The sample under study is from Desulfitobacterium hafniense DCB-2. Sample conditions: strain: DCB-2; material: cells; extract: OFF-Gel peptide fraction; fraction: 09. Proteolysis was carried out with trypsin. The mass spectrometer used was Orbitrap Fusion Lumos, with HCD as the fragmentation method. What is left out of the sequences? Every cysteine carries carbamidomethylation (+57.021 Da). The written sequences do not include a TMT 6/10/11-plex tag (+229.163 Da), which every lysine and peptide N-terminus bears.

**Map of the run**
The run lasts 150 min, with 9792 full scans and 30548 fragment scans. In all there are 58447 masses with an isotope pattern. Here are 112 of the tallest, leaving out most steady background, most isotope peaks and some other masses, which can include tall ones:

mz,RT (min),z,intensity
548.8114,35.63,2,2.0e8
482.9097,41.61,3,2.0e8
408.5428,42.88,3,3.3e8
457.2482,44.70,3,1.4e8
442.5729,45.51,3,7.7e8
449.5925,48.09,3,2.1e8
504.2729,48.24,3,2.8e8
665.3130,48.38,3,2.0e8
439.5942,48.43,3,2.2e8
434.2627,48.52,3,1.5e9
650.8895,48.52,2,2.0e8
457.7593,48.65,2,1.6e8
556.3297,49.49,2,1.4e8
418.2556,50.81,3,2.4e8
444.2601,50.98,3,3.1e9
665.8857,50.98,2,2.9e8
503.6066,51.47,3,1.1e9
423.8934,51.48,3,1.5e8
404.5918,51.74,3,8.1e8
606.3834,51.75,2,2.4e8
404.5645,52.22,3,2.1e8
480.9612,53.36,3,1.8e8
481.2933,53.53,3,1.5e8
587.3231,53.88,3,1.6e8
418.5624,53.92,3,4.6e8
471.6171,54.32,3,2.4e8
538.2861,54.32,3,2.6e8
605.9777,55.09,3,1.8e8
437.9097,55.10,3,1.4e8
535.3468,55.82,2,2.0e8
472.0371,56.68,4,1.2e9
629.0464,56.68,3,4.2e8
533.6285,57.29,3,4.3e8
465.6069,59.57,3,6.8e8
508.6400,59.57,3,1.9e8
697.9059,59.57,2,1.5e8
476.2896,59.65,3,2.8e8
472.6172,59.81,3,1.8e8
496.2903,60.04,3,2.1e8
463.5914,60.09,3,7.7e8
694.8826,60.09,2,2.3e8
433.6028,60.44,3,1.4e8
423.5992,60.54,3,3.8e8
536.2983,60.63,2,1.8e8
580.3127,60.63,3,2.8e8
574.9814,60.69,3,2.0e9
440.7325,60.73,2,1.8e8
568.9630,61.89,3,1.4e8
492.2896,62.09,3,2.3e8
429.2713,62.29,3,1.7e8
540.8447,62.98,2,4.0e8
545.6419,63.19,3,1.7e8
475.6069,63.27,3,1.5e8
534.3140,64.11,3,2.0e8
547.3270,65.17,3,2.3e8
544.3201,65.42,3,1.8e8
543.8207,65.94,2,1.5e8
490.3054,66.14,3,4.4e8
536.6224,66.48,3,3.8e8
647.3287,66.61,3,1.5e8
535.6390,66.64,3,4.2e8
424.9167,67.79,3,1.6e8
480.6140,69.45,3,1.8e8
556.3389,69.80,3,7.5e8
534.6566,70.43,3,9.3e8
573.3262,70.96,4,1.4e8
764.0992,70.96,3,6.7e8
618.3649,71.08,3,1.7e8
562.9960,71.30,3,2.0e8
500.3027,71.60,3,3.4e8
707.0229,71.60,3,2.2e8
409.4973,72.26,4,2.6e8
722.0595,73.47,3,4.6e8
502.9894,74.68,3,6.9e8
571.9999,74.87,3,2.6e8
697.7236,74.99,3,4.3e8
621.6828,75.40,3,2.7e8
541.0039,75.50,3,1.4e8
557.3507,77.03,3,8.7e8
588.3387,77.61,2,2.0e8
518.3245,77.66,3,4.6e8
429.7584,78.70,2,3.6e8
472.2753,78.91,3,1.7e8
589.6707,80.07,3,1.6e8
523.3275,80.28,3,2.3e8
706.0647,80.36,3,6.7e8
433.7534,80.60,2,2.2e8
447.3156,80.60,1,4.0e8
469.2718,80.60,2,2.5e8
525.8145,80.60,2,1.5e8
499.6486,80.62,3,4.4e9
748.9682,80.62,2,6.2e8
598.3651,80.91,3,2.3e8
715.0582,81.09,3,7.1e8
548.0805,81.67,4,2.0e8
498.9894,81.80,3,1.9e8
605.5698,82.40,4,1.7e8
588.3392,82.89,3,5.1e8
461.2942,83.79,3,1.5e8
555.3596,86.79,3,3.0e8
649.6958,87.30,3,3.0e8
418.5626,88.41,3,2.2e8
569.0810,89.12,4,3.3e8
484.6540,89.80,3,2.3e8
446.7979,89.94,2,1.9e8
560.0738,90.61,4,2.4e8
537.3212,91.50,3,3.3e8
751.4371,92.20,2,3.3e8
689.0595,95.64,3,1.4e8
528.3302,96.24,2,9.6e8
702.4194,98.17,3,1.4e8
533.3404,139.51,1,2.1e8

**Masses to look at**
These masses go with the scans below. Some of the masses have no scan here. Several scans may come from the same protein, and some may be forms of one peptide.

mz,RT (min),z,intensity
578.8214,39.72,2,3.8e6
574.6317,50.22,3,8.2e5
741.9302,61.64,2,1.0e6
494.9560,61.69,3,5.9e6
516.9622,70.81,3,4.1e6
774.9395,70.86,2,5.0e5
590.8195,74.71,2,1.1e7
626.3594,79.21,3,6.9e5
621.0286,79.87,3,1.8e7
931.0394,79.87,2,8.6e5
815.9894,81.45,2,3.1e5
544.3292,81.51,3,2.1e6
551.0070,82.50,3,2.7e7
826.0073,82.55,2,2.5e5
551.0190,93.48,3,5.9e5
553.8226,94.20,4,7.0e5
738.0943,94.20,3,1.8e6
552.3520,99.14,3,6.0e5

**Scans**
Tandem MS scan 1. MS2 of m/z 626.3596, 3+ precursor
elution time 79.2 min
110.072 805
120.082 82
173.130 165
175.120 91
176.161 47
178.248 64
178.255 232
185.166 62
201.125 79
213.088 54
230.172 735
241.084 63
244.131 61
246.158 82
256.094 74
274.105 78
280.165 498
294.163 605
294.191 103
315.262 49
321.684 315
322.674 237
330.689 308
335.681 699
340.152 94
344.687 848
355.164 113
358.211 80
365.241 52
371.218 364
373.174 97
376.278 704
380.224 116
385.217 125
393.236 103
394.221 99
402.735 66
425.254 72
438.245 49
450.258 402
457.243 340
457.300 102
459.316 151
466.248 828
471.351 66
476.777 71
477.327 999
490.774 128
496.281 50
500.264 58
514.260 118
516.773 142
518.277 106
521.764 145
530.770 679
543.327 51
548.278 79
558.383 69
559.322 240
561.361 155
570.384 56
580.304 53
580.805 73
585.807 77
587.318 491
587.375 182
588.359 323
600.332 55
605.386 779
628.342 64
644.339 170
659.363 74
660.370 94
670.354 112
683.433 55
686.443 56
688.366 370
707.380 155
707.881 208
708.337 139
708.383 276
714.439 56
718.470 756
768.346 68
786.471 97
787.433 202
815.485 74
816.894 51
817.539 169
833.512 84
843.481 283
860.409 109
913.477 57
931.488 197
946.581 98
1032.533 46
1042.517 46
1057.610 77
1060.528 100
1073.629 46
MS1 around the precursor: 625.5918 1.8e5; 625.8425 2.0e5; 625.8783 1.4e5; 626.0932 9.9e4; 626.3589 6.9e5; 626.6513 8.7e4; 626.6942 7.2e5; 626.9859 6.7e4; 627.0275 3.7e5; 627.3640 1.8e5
Peak assignments: no ion series assigned
Putative peptide: not identified

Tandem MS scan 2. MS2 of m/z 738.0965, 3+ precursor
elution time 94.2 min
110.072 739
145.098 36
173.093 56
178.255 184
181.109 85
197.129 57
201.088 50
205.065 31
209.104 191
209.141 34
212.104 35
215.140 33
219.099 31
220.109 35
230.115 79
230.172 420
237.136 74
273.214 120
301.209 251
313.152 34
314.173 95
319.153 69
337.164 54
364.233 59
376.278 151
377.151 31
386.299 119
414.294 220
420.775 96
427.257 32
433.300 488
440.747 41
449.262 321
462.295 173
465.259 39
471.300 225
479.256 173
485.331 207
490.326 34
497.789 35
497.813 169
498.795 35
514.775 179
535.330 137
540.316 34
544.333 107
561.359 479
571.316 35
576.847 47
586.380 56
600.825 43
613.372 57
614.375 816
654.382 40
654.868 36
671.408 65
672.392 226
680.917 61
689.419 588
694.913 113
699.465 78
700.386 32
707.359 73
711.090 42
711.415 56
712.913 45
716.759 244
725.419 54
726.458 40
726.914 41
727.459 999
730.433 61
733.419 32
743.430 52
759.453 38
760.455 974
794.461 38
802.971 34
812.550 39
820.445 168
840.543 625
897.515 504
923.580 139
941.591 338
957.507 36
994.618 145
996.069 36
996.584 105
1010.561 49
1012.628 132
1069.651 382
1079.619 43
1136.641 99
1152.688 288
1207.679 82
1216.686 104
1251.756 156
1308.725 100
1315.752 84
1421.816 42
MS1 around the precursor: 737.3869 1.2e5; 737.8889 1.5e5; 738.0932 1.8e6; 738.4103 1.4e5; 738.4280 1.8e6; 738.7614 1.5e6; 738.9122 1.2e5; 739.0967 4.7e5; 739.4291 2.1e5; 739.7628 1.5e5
Peak assignments:
376.278,y(1)
433.300,y(2)
561.359,y(3)
689.419,y(4)
760.455,y(5)
897.515,y(6)
449.262,y(6)++
996.584,y(7)
498.795,y(7)++
600.825,y(9)++
301.209,b(1)
414.294,b(2)
485.331,b(3)
614.375,b(4)
727.459,b(5)
840.543,b(6)
941.591,b(7)
1012.628,b(8)
1069.651,b(9)
1216.686,b(10)
1315.752,b(11)
726.914,b(12)++
544.333,y(3)-NH3
671.408,y(4)-H2O
672.392,y(4)-NH3
743.430,y(5)-NH3
440.747,y(6)-NH3++
1079.619,y(8)-CH4SO
1136.641,y(9)-CH4SO
1207.679,y(10)-CH4SO
1308.725,y(11)-CH4SO
1421.816,y(12)-CH4SO
923.580,b(7)-H2O
994.618,b(8)-H2O
1152.688,b(10)-CH4SO
1251.756,b(11)-CH4SO
273.214,a(1)
386.299,a(2)
586.380,a(4)
699.465,a(5)
812.550,a(6)
716.759,precursor-CH4SO+++
145.098,int(TA-CO)
173.093,int(TA)
181.109,int(HA-CO)
197.129,int(IT-H2O)
201.088,int(AE)
205.065,int(GM[Oxidation])
209.104,int(HA)
209.141,int(VH-CO)
212.104,int(TAG-H2O)
215.140,int(IT)
230.115,int(TAG)
237.136,int(VH)
314.173,int(IAE)
337.164,int(HAQ)
377.151,int(TAGM[Oxidation])
427.257,int(IAEL)
110.072,Imm-H
230.172,intact tag
Putative peptide: AIAELITAGM[Oxidation]VHAQQGK - 99%

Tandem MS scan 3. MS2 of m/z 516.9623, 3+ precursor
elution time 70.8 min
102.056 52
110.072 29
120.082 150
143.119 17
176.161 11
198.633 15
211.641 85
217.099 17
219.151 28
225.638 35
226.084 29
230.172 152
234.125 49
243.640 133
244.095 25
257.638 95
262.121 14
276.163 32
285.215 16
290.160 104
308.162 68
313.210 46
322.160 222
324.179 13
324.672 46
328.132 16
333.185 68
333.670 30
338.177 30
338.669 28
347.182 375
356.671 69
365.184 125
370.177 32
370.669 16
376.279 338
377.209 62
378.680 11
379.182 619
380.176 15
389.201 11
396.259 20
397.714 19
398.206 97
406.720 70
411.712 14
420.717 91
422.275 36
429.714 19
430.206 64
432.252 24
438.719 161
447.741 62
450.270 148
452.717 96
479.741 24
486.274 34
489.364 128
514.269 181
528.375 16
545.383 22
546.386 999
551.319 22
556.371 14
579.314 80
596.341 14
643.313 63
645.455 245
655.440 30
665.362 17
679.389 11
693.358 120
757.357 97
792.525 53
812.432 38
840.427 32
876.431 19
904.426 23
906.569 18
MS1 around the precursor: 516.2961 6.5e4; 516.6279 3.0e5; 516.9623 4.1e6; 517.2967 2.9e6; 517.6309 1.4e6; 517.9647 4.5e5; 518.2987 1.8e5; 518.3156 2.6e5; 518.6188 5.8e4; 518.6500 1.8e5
Peak assignments:
376.279,y(1)
489.364,y(2)
546.386,y(3)
645.455,y(4)
792.525,y(5)
906.569,y(6)
377.209,b(1)
514.269,b(2)
257.638,b(2)++
643.313,b(3)
322.160,b(3)++
757.357,b(4)
379.182,b(4)++
904.426,b(5)
452.717,b(5)++
528.375,y(3)-H2O
450.270,b(2)-CH4SO
579.314,b(3)-CH4SO
693.358,b(4)-CH4SO
370.177,b(4)-H2O++
370.669,b(4)-NH3++
840.427,b(5)-CH4SO
486.274,a(2)
876.431,a(5)
226.084,int(EN-H2O)
234.125,int(NF-CO)
244.095,int(EN)
262.121,int(NF)
102.056,Imm-E
110.072,Imm-H
120.082,Imm-F
230.172,intact tag
Putative peptide: M[Oxidation]HENFVGLK - 99%

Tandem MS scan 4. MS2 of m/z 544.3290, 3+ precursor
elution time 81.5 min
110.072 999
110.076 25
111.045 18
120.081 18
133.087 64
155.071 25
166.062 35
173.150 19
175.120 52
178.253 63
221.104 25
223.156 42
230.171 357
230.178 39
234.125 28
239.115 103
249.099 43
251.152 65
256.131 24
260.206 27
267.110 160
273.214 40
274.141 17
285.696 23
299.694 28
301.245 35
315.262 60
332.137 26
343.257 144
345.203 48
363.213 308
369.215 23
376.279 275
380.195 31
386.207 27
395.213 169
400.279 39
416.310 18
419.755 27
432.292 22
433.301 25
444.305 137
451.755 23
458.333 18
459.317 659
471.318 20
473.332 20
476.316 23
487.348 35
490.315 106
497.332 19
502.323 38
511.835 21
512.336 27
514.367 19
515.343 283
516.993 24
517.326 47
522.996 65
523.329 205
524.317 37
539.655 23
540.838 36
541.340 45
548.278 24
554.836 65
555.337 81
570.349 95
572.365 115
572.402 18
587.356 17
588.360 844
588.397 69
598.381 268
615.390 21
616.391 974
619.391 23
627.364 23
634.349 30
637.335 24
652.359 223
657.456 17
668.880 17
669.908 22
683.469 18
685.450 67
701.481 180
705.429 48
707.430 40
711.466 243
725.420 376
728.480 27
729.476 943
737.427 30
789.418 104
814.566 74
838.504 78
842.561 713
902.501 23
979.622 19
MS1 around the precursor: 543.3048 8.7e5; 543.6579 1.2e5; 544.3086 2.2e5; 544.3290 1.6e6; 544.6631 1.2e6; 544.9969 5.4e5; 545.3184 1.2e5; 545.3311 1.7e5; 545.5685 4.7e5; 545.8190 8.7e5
Peak assignments:
376.279,y(1)
652.359,y(3)
789.418,y(4)
395.213,y(4)++
902.501,y(5)
451.755,y(5)++
343.257,b(1)
444.305,b(2)
515.343,b(3)
616.391,b(4)
729.476,b(5)
842.561,b(6)
979.622,b(7)
490.315,b(7)++
554.836,b(8)++
459.317,y(2)-CH4SO
588.360,y(3)-CH4SO
634.349,y(3)-H2O
725.420,y(4)-CH4SO
363.213,y(4)-CH4SO++
386.207,y(4)-H2O++
838.504,y(5)-CH4SO
419.755,y(5)-CH4SO++
497.332,b(3)-H2O
598.381,b(4)-H2O
711.466,b(5)-H2O
315.262,a(1)
416.310,a(2)
487.348,a(3)
588.397,a(4)
701.481,a(5)
814.566,a(6)
522.996,precursor-CH4SO+++
223.156,int(LH-CO)
239.115,int(HE-CO)
249.099,int(HE-H2O)
251.152,int(LH)
256.131,int(TAT-H2O)
267.110,int(HE)
274.141,int(TAT)
380.195,int(LHE)
110.072,Imm-H
230.171,intact tag
555.337,b(8)++ 13C
Putative peptide: LTATLLHEM[Oxidation]K - 99%

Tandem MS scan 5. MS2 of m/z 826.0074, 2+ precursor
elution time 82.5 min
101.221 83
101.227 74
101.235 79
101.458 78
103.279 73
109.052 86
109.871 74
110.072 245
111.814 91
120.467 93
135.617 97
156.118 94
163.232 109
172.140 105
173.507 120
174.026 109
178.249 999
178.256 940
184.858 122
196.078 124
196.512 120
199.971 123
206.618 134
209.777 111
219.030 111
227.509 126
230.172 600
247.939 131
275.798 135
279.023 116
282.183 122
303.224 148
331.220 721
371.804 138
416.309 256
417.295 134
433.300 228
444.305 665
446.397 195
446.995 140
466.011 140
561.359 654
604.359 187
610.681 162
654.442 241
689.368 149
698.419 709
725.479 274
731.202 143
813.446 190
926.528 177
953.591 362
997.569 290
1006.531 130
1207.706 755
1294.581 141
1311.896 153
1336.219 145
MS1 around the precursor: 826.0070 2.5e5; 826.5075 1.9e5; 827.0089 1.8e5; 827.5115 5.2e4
Peak assignments:
433.300,y(2)
561.359,y(4)
698.419,y(5)
813.446,y(6)
926.528,y(7)
997.569,y(8)
1207.706,y(10)
604.359,y(10)++
331.220,b(1)
444.305,b(2)
654.442,b(4)
725.479,b(5)
953.591,b(7)
303.224,a(1)
416.309,a(2)
282.183,int(PIA)
110.072,Imm-H
230.172,intact tag
Putative peptide: TLPIALDHGAGK - 99%

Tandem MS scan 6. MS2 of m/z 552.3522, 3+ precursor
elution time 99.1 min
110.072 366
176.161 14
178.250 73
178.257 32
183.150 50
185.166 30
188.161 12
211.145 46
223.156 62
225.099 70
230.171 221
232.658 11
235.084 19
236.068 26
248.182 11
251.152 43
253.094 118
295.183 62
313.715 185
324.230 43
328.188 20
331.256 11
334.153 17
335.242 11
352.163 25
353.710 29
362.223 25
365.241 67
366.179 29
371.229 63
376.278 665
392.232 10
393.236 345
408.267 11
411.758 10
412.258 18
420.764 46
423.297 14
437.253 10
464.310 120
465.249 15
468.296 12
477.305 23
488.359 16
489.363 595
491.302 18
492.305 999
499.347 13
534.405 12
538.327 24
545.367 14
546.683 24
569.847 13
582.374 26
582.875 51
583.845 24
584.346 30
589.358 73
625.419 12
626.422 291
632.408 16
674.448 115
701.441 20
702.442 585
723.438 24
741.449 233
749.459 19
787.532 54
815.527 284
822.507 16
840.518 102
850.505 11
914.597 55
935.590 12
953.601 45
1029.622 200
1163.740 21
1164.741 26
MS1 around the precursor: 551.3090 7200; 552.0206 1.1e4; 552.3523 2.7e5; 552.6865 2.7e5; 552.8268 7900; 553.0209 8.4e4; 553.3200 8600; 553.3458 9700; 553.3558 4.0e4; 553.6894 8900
Peak assignments:
376.278,y(1)
489.363,y(2)
626.422,y(3)
313.715,y(3)++
741.449,y(4)
371.229,y(4)++
840.518,y(5)
420.764,y(5)++
953.601,y(6)
477.305,y(6)++
1163.740,y(8)
582.374,y(8)++
393.236,b(1)
492.305,b(2)
589.358,b(3)
702.442,b(4)
815.527,b(5)
914.597,b(6)
1029.622,b(7)
583.845,b(8)++
723.438,y(4)-H2O
362.223,y(4)-H2O++
822.507,y(5)-H2O
411.758,y(5)-H2O++
935.590,y(6)-H2O
468.296,y(6)-H2O++
365.241,a(1)
464.310,a(2)
674.448,a(4)
787.532,a(5)
183.150,int(PI-CO)
211.145,int(PI)
223.156,int(HL-CO)
225.099,int(DH-CO)
251.152,int(HL)
253.094,int(DH)
324.230,int(PIL)
328.188,int(LVD)
352.163,int(VDH)
366.179,int(DHL)
423.297,int(VPIL)
465.249,int(LVDH)
538.327,int(PILVD)
110.072,Imm-H
230.171,intact tag
584.346,b(8)++ 13C
1164.741,y(8) 13C
Putative peptide: YVPILVDHLK - 99%

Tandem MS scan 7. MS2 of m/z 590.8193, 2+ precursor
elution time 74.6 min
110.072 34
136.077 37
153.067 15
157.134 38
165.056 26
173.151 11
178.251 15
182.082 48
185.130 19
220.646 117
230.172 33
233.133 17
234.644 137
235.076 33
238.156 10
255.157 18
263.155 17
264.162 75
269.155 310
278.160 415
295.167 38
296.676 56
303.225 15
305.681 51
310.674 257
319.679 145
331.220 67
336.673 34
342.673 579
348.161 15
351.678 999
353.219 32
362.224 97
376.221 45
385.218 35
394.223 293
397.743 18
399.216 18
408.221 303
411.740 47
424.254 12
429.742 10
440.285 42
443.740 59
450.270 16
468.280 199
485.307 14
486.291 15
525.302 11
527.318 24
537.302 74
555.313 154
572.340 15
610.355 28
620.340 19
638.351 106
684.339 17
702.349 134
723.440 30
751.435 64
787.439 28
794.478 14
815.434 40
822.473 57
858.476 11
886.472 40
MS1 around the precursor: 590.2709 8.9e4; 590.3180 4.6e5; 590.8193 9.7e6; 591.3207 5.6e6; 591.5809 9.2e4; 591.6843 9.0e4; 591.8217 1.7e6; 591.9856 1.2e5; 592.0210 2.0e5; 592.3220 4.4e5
Peak assignments:
182.082,y(1)
295.167,y(2)
331.220,b(1)
468.280,b(2)
555.313,b(3)
702.349,b(4)
351.678,b(4)++
815.434,b(5)
408.221,b(5)++
886.472,b(6)
443.740,b(6)++
450.270,b(2)-H2O
537.302,b(3)-H2O
638.351,b(4)-CH4SO
684.339,b(4)-H2O
342.673,b(4)-H2O++
751.435,b(5)-CH4SO
399.216,b(5)-H2O++
822.473,b(6)-CH4SO
303.225,a(1)
440.285,a(2)
527.318,a(3)
787.439,a(5)
858.476,a(6)
157.134,int(LA-CO)
185.130,int(LA)
235.076,int(SM[Oxidation])
348.161,int(SM[Oxidation]L)
110.072,Imm-H
136.077,Imm-Y
230.172,intact tag
Putative peptide: THSM[Oxidation]LALY - 99%

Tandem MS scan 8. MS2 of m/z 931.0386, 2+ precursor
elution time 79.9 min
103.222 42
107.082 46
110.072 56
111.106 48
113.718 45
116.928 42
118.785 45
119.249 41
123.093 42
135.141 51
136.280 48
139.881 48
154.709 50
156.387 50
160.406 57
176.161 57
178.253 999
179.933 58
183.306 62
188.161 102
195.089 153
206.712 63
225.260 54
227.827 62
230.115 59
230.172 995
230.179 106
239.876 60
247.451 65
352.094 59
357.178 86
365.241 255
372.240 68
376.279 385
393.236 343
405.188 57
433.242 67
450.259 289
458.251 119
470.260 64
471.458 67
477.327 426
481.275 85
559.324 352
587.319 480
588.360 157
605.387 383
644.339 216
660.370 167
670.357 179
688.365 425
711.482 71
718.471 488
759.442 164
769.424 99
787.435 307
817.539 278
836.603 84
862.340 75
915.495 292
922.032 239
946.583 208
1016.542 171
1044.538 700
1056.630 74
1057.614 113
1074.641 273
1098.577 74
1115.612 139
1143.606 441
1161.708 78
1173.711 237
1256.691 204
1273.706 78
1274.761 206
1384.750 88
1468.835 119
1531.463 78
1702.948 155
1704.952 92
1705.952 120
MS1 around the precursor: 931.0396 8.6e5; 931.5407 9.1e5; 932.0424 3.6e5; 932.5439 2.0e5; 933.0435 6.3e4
Peak assignments:
376.279,y(1)
477.327,y(2)
605.387,y(3)
718.471,y(4)
817.539,y(5)
946.583,y(6)
1074.641,y(7)
1173.711,y(8)
1274.761,y(9)
1468.835,y(11)
393.236,b(1)
450.259,b(2)
587.319,b(3)
688.365,b(4)
787.435,b(5)
915.495,b(6)
458.251,b(6)++
1044.538,b(7)
1143.606,b(8)
1256.691,b(9)
1384.750,b(10)
588.360,y(3)-NH3
1056.630,y(7)-H2O
1057.614,y(7)-NH3
670.357,b(4)-H2O
769.424,b(5)-H2O
365.241,a(1)
559.324,a(3)
660.370,a(4)
759.442,a(5)
1016.542,a(7)
1115.612,a(8)
922.032,precursor-H2O++
195.089,int(GH)
230.115,int(QT)
357.178,int(VQE)
110.072,Imm-H
230.172,intact tag
Putative peptide: YGHTVQEVLQTK - 99%

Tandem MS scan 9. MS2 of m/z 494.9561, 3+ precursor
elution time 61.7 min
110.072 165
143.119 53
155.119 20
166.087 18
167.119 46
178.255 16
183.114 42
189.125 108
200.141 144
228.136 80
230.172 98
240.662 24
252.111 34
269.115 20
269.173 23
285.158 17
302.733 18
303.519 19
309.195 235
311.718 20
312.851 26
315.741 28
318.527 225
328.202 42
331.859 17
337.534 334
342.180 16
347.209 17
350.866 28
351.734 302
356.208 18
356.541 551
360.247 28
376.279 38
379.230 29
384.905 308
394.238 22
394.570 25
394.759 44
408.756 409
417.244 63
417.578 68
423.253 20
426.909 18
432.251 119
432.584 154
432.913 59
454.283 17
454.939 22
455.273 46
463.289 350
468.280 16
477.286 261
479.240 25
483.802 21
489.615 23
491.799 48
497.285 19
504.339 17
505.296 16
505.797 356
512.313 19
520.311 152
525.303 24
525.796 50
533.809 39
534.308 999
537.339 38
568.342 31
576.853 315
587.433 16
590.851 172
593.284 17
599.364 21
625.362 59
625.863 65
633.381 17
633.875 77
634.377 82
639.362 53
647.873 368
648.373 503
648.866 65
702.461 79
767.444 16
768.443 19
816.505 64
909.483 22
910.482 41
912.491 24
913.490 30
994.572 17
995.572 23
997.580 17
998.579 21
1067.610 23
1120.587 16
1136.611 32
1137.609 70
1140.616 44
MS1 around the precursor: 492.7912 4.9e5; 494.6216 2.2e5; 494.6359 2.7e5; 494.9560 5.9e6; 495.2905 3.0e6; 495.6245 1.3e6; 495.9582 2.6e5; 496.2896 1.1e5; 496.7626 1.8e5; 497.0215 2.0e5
Peak assignments:
189.125,y(2)
587.433,b(1)
702.461,b(2)
351.734,b(2)++
816.505,b(3)
408.756,b(3)++
477.286,b(4)++
505.797,b(5)++
1067.610,b(6)
534.308,b(6)++
590.851,b(7)++
647.873,b(8)++
285.158,y(3)-H2O
468.280,b(4)-H2O++
497.285,b(5)-NH3++
525.303,b(6)-H2O++
525.796,b(6)-NH3++
639.362,b(8)-NH3++
228.136,int(GGI)
252.111,int(HGG)
342.180,int(GGIN)
110.072,Imm-H
230.172,intact tag
648.373,b(8)++ 13C
Putative peptide: KDNHGGINLG - 99%

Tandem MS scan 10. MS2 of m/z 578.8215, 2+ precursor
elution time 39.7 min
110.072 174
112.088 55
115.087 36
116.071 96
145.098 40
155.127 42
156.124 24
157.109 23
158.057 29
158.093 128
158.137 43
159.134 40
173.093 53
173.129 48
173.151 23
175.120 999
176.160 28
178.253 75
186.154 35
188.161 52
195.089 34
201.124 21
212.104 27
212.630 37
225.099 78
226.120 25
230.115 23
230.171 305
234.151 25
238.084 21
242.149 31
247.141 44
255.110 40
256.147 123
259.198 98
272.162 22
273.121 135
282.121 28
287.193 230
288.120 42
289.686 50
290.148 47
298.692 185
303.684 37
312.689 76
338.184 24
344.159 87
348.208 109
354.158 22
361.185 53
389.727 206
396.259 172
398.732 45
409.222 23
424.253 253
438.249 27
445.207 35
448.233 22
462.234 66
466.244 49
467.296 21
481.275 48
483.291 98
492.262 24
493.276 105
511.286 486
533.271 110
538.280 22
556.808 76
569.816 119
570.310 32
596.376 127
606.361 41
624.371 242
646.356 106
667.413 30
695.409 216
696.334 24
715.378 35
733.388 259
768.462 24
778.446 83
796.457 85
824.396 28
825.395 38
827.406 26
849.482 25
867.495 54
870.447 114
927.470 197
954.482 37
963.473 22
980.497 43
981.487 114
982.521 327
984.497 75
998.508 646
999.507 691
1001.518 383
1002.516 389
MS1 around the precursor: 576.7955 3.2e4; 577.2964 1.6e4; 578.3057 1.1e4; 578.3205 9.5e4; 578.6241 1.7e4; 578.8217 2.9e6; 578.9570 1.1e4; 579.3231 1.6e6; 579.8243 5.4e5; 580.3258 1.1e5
Peak assignments:
175.120,y(1)
290.148,y(2)
361.185,y(3)
462.234,y(4)
533.271,y(5)
646.356,y(6)
733.388,y(7)
870.447,y(8)
287.193,b(1)
424.253,b(2)
511.286,b(3)
624.371,b(4)
312.689,b(4)++
695.409,b(5)
348.208,b(5)++
796.457,b(6)
398.732,b(6)++
867.495,b(7)
982.521,b(8)
157.109,y(1)-H2O
158.093,y(1)-NH3
273.121,y(2)-NH3
344.159,y(3)-NH3
445.207,y(4)-NH3
715.378,y(7)-H2O
493.276,b(3)-H2O
606.361,b(4)-H2O
303.684,b(4)-H2O++
778.446,b(6)-H2O
389.727,b(6)-H2O++
849.482,b(7)-H2O
259.198,a(1)
396.259,a(2)
483.291,a(3)
596.376,a(4)
667.413,a(5)
768.462,a(6)
569.816,precursor-H2O++
570.310,precursor-NH3++
145.098,int(AT-CO)
173.093,int(AT)
173.129,int(SI-CO)
201.124,int(SI)
225.099,int(HS)
272.162,int(SIA)
288.120,int(TAD)
338.184,int(HSI)
409.222,int(HSIA)
110.072,Imm-H
112.088,Imm-R-NH3
230.171,intact tag
Putative peptide: GHSIATADR - 99%

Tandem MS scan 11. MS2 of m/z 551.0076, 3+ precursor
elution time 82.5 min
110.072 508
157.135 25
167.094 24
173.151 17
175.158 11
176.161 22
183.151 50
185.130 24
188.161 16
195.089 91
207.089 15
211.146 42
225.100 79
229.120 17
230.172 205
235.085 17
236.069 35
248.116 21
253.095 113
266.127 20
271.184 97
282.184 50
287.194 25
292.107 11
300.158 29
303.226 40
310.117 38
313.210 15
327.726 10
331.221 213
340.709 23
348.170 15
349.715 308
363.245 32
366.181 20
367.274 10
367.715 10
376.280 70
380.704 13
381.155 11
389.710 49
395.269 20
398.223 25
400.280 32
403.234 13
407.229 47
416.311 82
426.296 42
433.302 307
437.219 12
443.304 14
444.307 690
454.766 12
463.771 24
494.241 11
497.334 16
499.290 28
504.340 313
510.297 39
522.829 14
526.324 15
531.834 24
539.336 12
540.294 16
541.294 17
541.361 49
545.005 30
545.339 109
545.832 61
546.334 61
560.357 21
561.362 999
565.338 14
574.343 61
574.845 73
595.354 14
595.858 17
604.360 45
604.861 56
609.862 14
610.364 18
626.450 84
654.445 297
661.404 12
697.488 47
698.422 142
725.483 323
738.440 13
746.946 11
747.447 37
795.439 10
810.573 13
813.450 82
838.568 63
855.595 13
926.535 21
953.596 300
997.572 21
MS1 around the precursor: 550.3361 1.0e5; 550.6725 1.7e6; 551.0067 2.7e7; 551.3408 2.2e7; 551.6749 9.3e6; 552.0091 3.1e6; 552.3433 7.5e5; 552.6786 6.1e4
Same neutral mass as scan 5, in a different charge state and at about the same time. The peaks in common include scan 5's b(7), y(2), y(4), y(5), y(6), y(7), y(8) and y(10)++.
Peak assignments:
376.280,y(1)
433.302,y(2)
504.340,y(3)
561.362,y(4)
698.422,y(5)
349.715,y(5)++
813.450,y(6)
407.229,y(6)++
926.535,y(7)
463.771,y(7)++
997.572,y(8)
499.290,y(8)++
604.360,y(10)++
331.221,b(1)
444.307,b(2)
541.361,b(3)
654.445,b(4)
725.483,b(5)
838.568,b(6)
953.596,b(7)
545.832,b(8)++
574.343,b(9)++
609.862,b(10)++
795.439,y(6)-H2O
398.223,y(6)-H2O++
454.766,y(7)-H2O++
595.354,y(10)-H2O++
426.296,b(2)-H2O
565.338,b(9)-H2O++
303.226,a(1)
416.311,a(2)
626.450,a(4)
697.488,a(5)
810.573,a(6)
545.005,precursor-H2O+++
157.135,int(IA-CO)
167.094,int(HG-CO)
183.151,int(LP-CO)
185.130,int(IA)
195.089,int(HG)
211.146,int(LP)
225.100,int(DH-CO)
229.120,int(LD)
253.095,int(DH)
266.127,int(HGA)
282.184,int(PIA)
300.158,int(ALD)
310.117,int(DHG)
366.181,int(LDH)
381.155,int(DHGA)
395.269,int(LPIA)
437.219,int(ALDH)
510.297,int(PIALD)
110.072,Imm-H
230.172,intact tag
546.334,b(8)++ 13C
574.845,b(9)++ 13C
595.858,y(10)-H2O++ 13C
604.861,y(10)++ 13C
610.364,b(10)++ 13C
Putative peptide: TLPIALDHGAGK - 99%

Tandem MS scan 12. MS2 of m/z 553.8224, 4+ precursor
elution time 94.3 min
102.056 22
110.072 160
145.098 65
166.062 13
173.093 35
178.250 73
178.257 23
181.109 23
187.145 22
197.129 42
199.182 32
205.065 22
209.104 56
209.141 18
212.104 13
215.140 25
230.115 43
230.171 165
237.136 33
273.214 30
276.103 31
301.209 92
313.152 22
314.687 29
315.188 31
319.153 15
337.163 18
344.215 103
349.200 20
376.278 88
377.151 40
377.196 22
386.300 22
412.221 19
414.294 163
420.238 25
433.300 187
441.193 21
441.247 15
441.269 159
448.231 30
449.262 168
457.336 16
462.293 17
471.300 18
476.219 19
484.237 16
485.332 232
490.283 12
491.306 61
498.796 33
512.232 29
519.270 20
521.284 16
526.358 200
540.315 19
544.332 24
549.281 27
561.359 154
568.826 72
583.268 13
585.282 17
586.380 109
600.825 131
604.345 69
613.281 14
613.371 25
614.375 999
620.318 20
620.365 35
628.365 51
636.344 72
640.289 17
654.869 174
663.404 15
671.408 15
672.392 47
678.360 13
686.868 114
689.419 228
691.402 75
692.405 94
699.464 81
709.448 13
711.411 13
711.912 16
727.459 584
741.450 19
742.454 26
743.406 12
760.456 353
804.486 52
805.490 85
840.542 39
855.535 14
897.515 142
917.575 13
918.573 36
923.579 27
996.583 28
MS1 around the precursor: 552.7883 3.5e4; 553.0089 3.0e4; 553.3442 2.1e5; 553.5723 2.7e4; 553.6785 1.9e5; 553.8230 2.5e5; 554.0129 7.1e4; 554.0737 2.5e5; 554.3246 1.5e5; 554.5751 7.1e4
The same neutral mass as scan 2, at another charge and at about the same time. The peaks in common include scan 2's y(3), y(4), y(5), y(6), y(6)++, y(7), y(7)++ and y(9)++.
Peak assignments:
376.278,y(1)
433.300,y(2)
561.359,y(3)
689.419,y(4)
760.456,y(5)
897.515,y(6)
449.262,y(6)++
996.583,y(7)
498.796,y(7)++
600.825,y(9)++
636.344,y(10)++
686.868,y(11)++
743.406,y(12)++
301.209,b(1)
414.294,b(2)
485.332,b(3)
614.375,b(4)
727.459,b(5)
840.542,b(6)
544.332,y(3)-NH3
671.408,y(4)-H2O
672.392,y(4)-NH3
490.283,y(7)-NH3++
568.826,y(9)-CH4SO++
604.345,y(10)-CH4SO++
654.869,y(11)-CH4SO++
678.360,y(11)-NH3++
711.411,y(12)-CH4SO++
709.448,b(5)-H2O
923.579,b(7)-H2O
273.214,a(1)
386.300,a(2)
457.336,a(3)
586.380,a(4)
699.464,a(5)
145.098,int(TA-CO)
173.093,int(TA)
181.109,int(HA-CO)
187.145,int(IT-CO)
197.129,int(IT-H2O)
205.065,int(GM[Oxidation])
209.104,int(HA)
209.141,int(VH-CO)
212.104,int(TAG-H2O)
215.140,int(IT)
230.115,int(TAG)
237.136,int(VH)
276.103,int(AGM[Oxidation])
337.163,int(HAQ)
377.151,int(TAGM[Oxidation])
441.193,int(GM[Oxidation]VH)
102.056,Imm-E
110.072,Imm-H
230.171,intact tag
711.912,y(12)-CH4SO++ 13C
Putative peptide: AIAELITAGM[Oxidation]VHAQQGK - 99%

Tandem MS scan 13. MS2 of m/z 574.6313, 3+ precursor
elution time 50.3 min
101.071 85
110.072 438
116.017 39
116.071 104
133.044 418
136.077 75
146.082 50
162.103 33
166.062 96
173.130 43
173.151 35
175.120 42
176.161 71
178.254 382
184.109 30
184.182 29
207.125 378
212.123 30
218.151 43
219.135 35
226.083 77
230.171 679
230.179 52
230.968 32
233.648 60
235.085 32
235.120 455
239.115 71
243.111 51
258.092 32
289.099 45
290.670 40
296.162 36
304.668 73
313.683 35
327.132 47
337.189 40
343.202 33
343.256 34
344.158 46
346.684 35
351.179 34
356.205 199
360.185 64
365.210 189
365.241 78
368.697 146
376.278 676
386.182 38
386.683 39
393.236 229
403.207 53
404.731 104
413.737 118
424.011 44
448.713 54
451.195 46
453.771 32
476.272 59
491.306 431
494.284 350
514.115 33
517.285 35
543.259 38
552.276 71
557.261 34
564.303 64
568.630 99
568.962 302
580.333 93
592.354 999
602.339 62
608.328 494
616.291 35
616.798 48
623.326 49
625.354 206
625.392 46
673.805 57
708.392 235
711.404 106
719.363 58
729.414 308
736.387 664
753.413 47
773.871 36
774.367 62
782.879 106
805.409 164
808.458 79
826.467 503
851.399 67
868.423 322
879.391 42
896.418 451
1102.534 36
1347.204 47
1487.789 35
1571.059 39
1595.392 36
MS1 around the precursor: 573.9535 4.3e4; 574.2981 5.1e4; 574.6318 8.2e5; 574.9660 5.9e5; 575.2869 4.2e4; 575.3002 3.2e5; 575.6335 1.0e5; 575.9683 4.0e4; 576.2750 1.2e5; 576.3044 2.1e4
Peak assignments:
376.278,y(1)
491.306,y(2)
592.354,y(3)
729.414,y(4)
365.210,y(4)++
826.467,y(5)
413.737,y(5)++
393.236,b(1)
494.284,b(2)
608.328,b(3)
736.387,b(4)
896.418,b(5)
616.291,b(8)++
673.805,b(9)++
711.404,y(4)-H2O
356.205,y(4)-H2O++
808.458,y(5)-H2O
404.731,y(5)-H2O++
476.272,b(2)-H2O
719.363,b(4)-NH3
879.391,b(5)-NH3
557.261,b(7)-NH3++
365.241,a(1)
580.333,a(3)
708.392,a(4)
868.423,a(5)
568.630,precursor-H2O+++
207.125,int(PH-CO)
235.120,int(PH)
239.115,int(HT)
243.111,int(NQ)
258.092,int(CP)
289.099,int(QC)
344.158,int(TNQ)
451.195,int(PHTD)
101.071,Imm-Q
110.072,Imm-H
133.044,Imm-C(cam)
136.077,Imm-Y
230.171,intact tag
616.798,b(8)++ 13C
Putative peptide: YTNQCPHTDK - 99%

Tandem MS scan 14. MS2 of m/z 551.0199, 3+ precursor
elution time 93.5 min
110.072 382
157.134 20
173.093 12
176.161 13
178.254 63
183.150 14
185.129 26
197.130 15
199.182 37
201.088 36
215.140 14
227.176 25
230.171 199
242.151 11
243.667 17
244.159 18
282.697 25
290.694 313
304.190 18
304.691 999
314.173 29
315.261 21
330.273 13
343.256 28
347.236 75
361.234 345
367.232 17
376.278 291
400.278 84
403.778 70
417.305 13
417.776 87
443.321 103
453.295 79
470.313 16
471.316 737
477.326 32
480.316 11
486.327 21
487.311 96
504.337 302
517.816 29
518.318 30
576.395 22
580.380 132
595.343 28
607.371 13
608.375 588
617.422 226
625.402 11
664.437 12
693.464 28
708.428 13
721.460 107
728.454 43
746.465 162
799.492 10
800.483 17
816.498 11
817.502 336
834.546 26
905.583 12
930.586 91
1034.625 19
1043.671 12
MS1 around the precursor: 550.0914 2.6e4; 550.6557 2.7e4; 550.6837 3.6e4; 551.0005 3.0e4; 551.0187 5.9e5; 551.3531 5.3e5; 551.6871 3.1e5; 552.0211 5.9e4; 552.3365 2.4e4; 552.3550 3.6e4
Peak assignments:
376.278,y(1)
504.337,y(2)
617.422,y(3)
746.465,y(4)
817.502,y(5)
930.586,y(6)
1043.671,y(7)
343.256,b(1)
400.278,b(2)
471.316,b(3)
608.375,b(4)
304.691,b(4)++
721.460,b(5)
361.234,b(5)++
834.546,b(6)
417.776,b(6)++
905.583,b(7)
453.295,b(7)++
1034.625,b(8)
517.816,b(8)++
486.327,y(2)-H2O
487.311,y(2)-NH3
244.159,y(2)-NH3++
728.454,y(4)-H2O
799.492,y(5)-H2O
800.483,y(5)-NH3
315.261,a(1)
443.321,a(3)
580.380,a(4)
693.464,a(5)
157.134,int(IA-CO)
173.093,int(AE-CO)
185.129,int(IA)
199.182,int(LI-CO)
201.088,int(AE)
227.176,int(LI)
242.151,int(LQ)
314.173,int(IAE)
110.072,Imm-H
230.171,intact tag
518.318,b(8)++ 13C
Putative peptide: IGAHLIAELQK - 99%

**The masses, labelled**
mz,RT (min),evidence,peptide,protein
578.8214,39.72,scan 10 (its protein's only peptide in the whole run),GHSIATADR,Glycosyl transferase family 4 (B8FTK0) (rests on one peptide)
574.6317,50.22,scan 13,YTNQCPHTDK,N-acetyltransferase domain-containing protein (B8FXZ2)
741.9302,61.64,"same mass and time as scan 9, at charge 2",KDNHGGINLG,"Transcriptional regulator, GntR family (B8FYN0)"
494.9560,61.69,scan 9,KDNHGGINLG,"Transcriptional regulator, GntR family (B8FYN0)"
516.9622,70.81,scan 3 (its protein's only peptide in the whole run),M[Oxidation]HENFVGLK,"Transcriptional regulator, TetR family (B8G2G3) (rests on one peptide)"
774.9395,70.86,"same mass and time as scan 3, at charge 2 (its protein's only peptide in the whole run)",M[Oxidation]HENFVGLK,"Transcriptional regulator, TetR family (B8G2G3) (rests on one peptide)"
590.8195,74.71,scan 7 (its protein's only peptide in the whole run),THSM[Oxidation]LALY,Swt1-like HEPN domain-containing protein (B8FV58) (rests on one peptide)
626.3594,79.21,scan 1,unknown,-
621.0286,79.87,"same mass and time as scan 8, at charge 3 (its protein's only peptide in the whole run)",YGHTVQEVLQTK,DNA repair protein RecN (B8FQ40) (rests on one peptide)
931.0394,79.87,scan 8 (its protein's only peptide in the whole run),YGHTVQEVLQTK,DNA repair protein RecN (B8FQ40) (rests on one peptide)
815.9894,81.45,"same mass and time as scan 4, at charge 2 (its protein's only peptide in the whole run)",LTATLLHEM[Oxidation]K,Acetyl-CoA acetyltransferase (B8FWN4) (rests on one peptide)
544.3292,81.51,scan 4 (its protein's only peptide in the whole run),LTATLLHEM[Oxidation]K,Acetyl-CoA acetyltransferase (B8FWN4) (rests on one peptide)
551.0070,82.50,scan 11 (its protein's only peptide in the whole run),TLPIALDHGAGK,Uncharacterized protein (B8G087) (rests on one peptide)
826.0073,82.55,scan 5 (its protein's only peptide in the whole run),TLPIALDHGAGK,Uncharacterized protein (B8G087) (rests on one peptide)
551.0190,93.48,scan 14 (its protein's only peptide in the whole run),IGAHLIAELQK,NAD-dependent epimerase/dehydratase (B8FVR4) (rests on one peptide)
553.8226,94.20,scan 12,AIAELITAGM[Oxidation]VHAQQGK,"Transcriptional regulator, GntR family (B8FYN0)"
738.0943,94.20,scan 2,AIAELITAGM[Oxidation]VHAQQGK,"Transcriptional regulator, GntR family (B8FYN0)"
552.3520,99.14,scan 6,YVPILVDHLK,N-acetyltransferase domain-containing protein (B8FXZ2)

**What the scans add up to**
- Scans 2, 9 and 12: 2 peptides of Transcriptional regulator, GntR family (Dhaf_2930, B8FYN0). These scans cover residues 58-74 and 250-259 of its 259 residues.
- Scans 6 and 13: 2 peptides of N-acetyltransferase domain-containing protein (Dhaf_0028, B8FXZ2). These scans cover residues 178-197 of its 271 residues.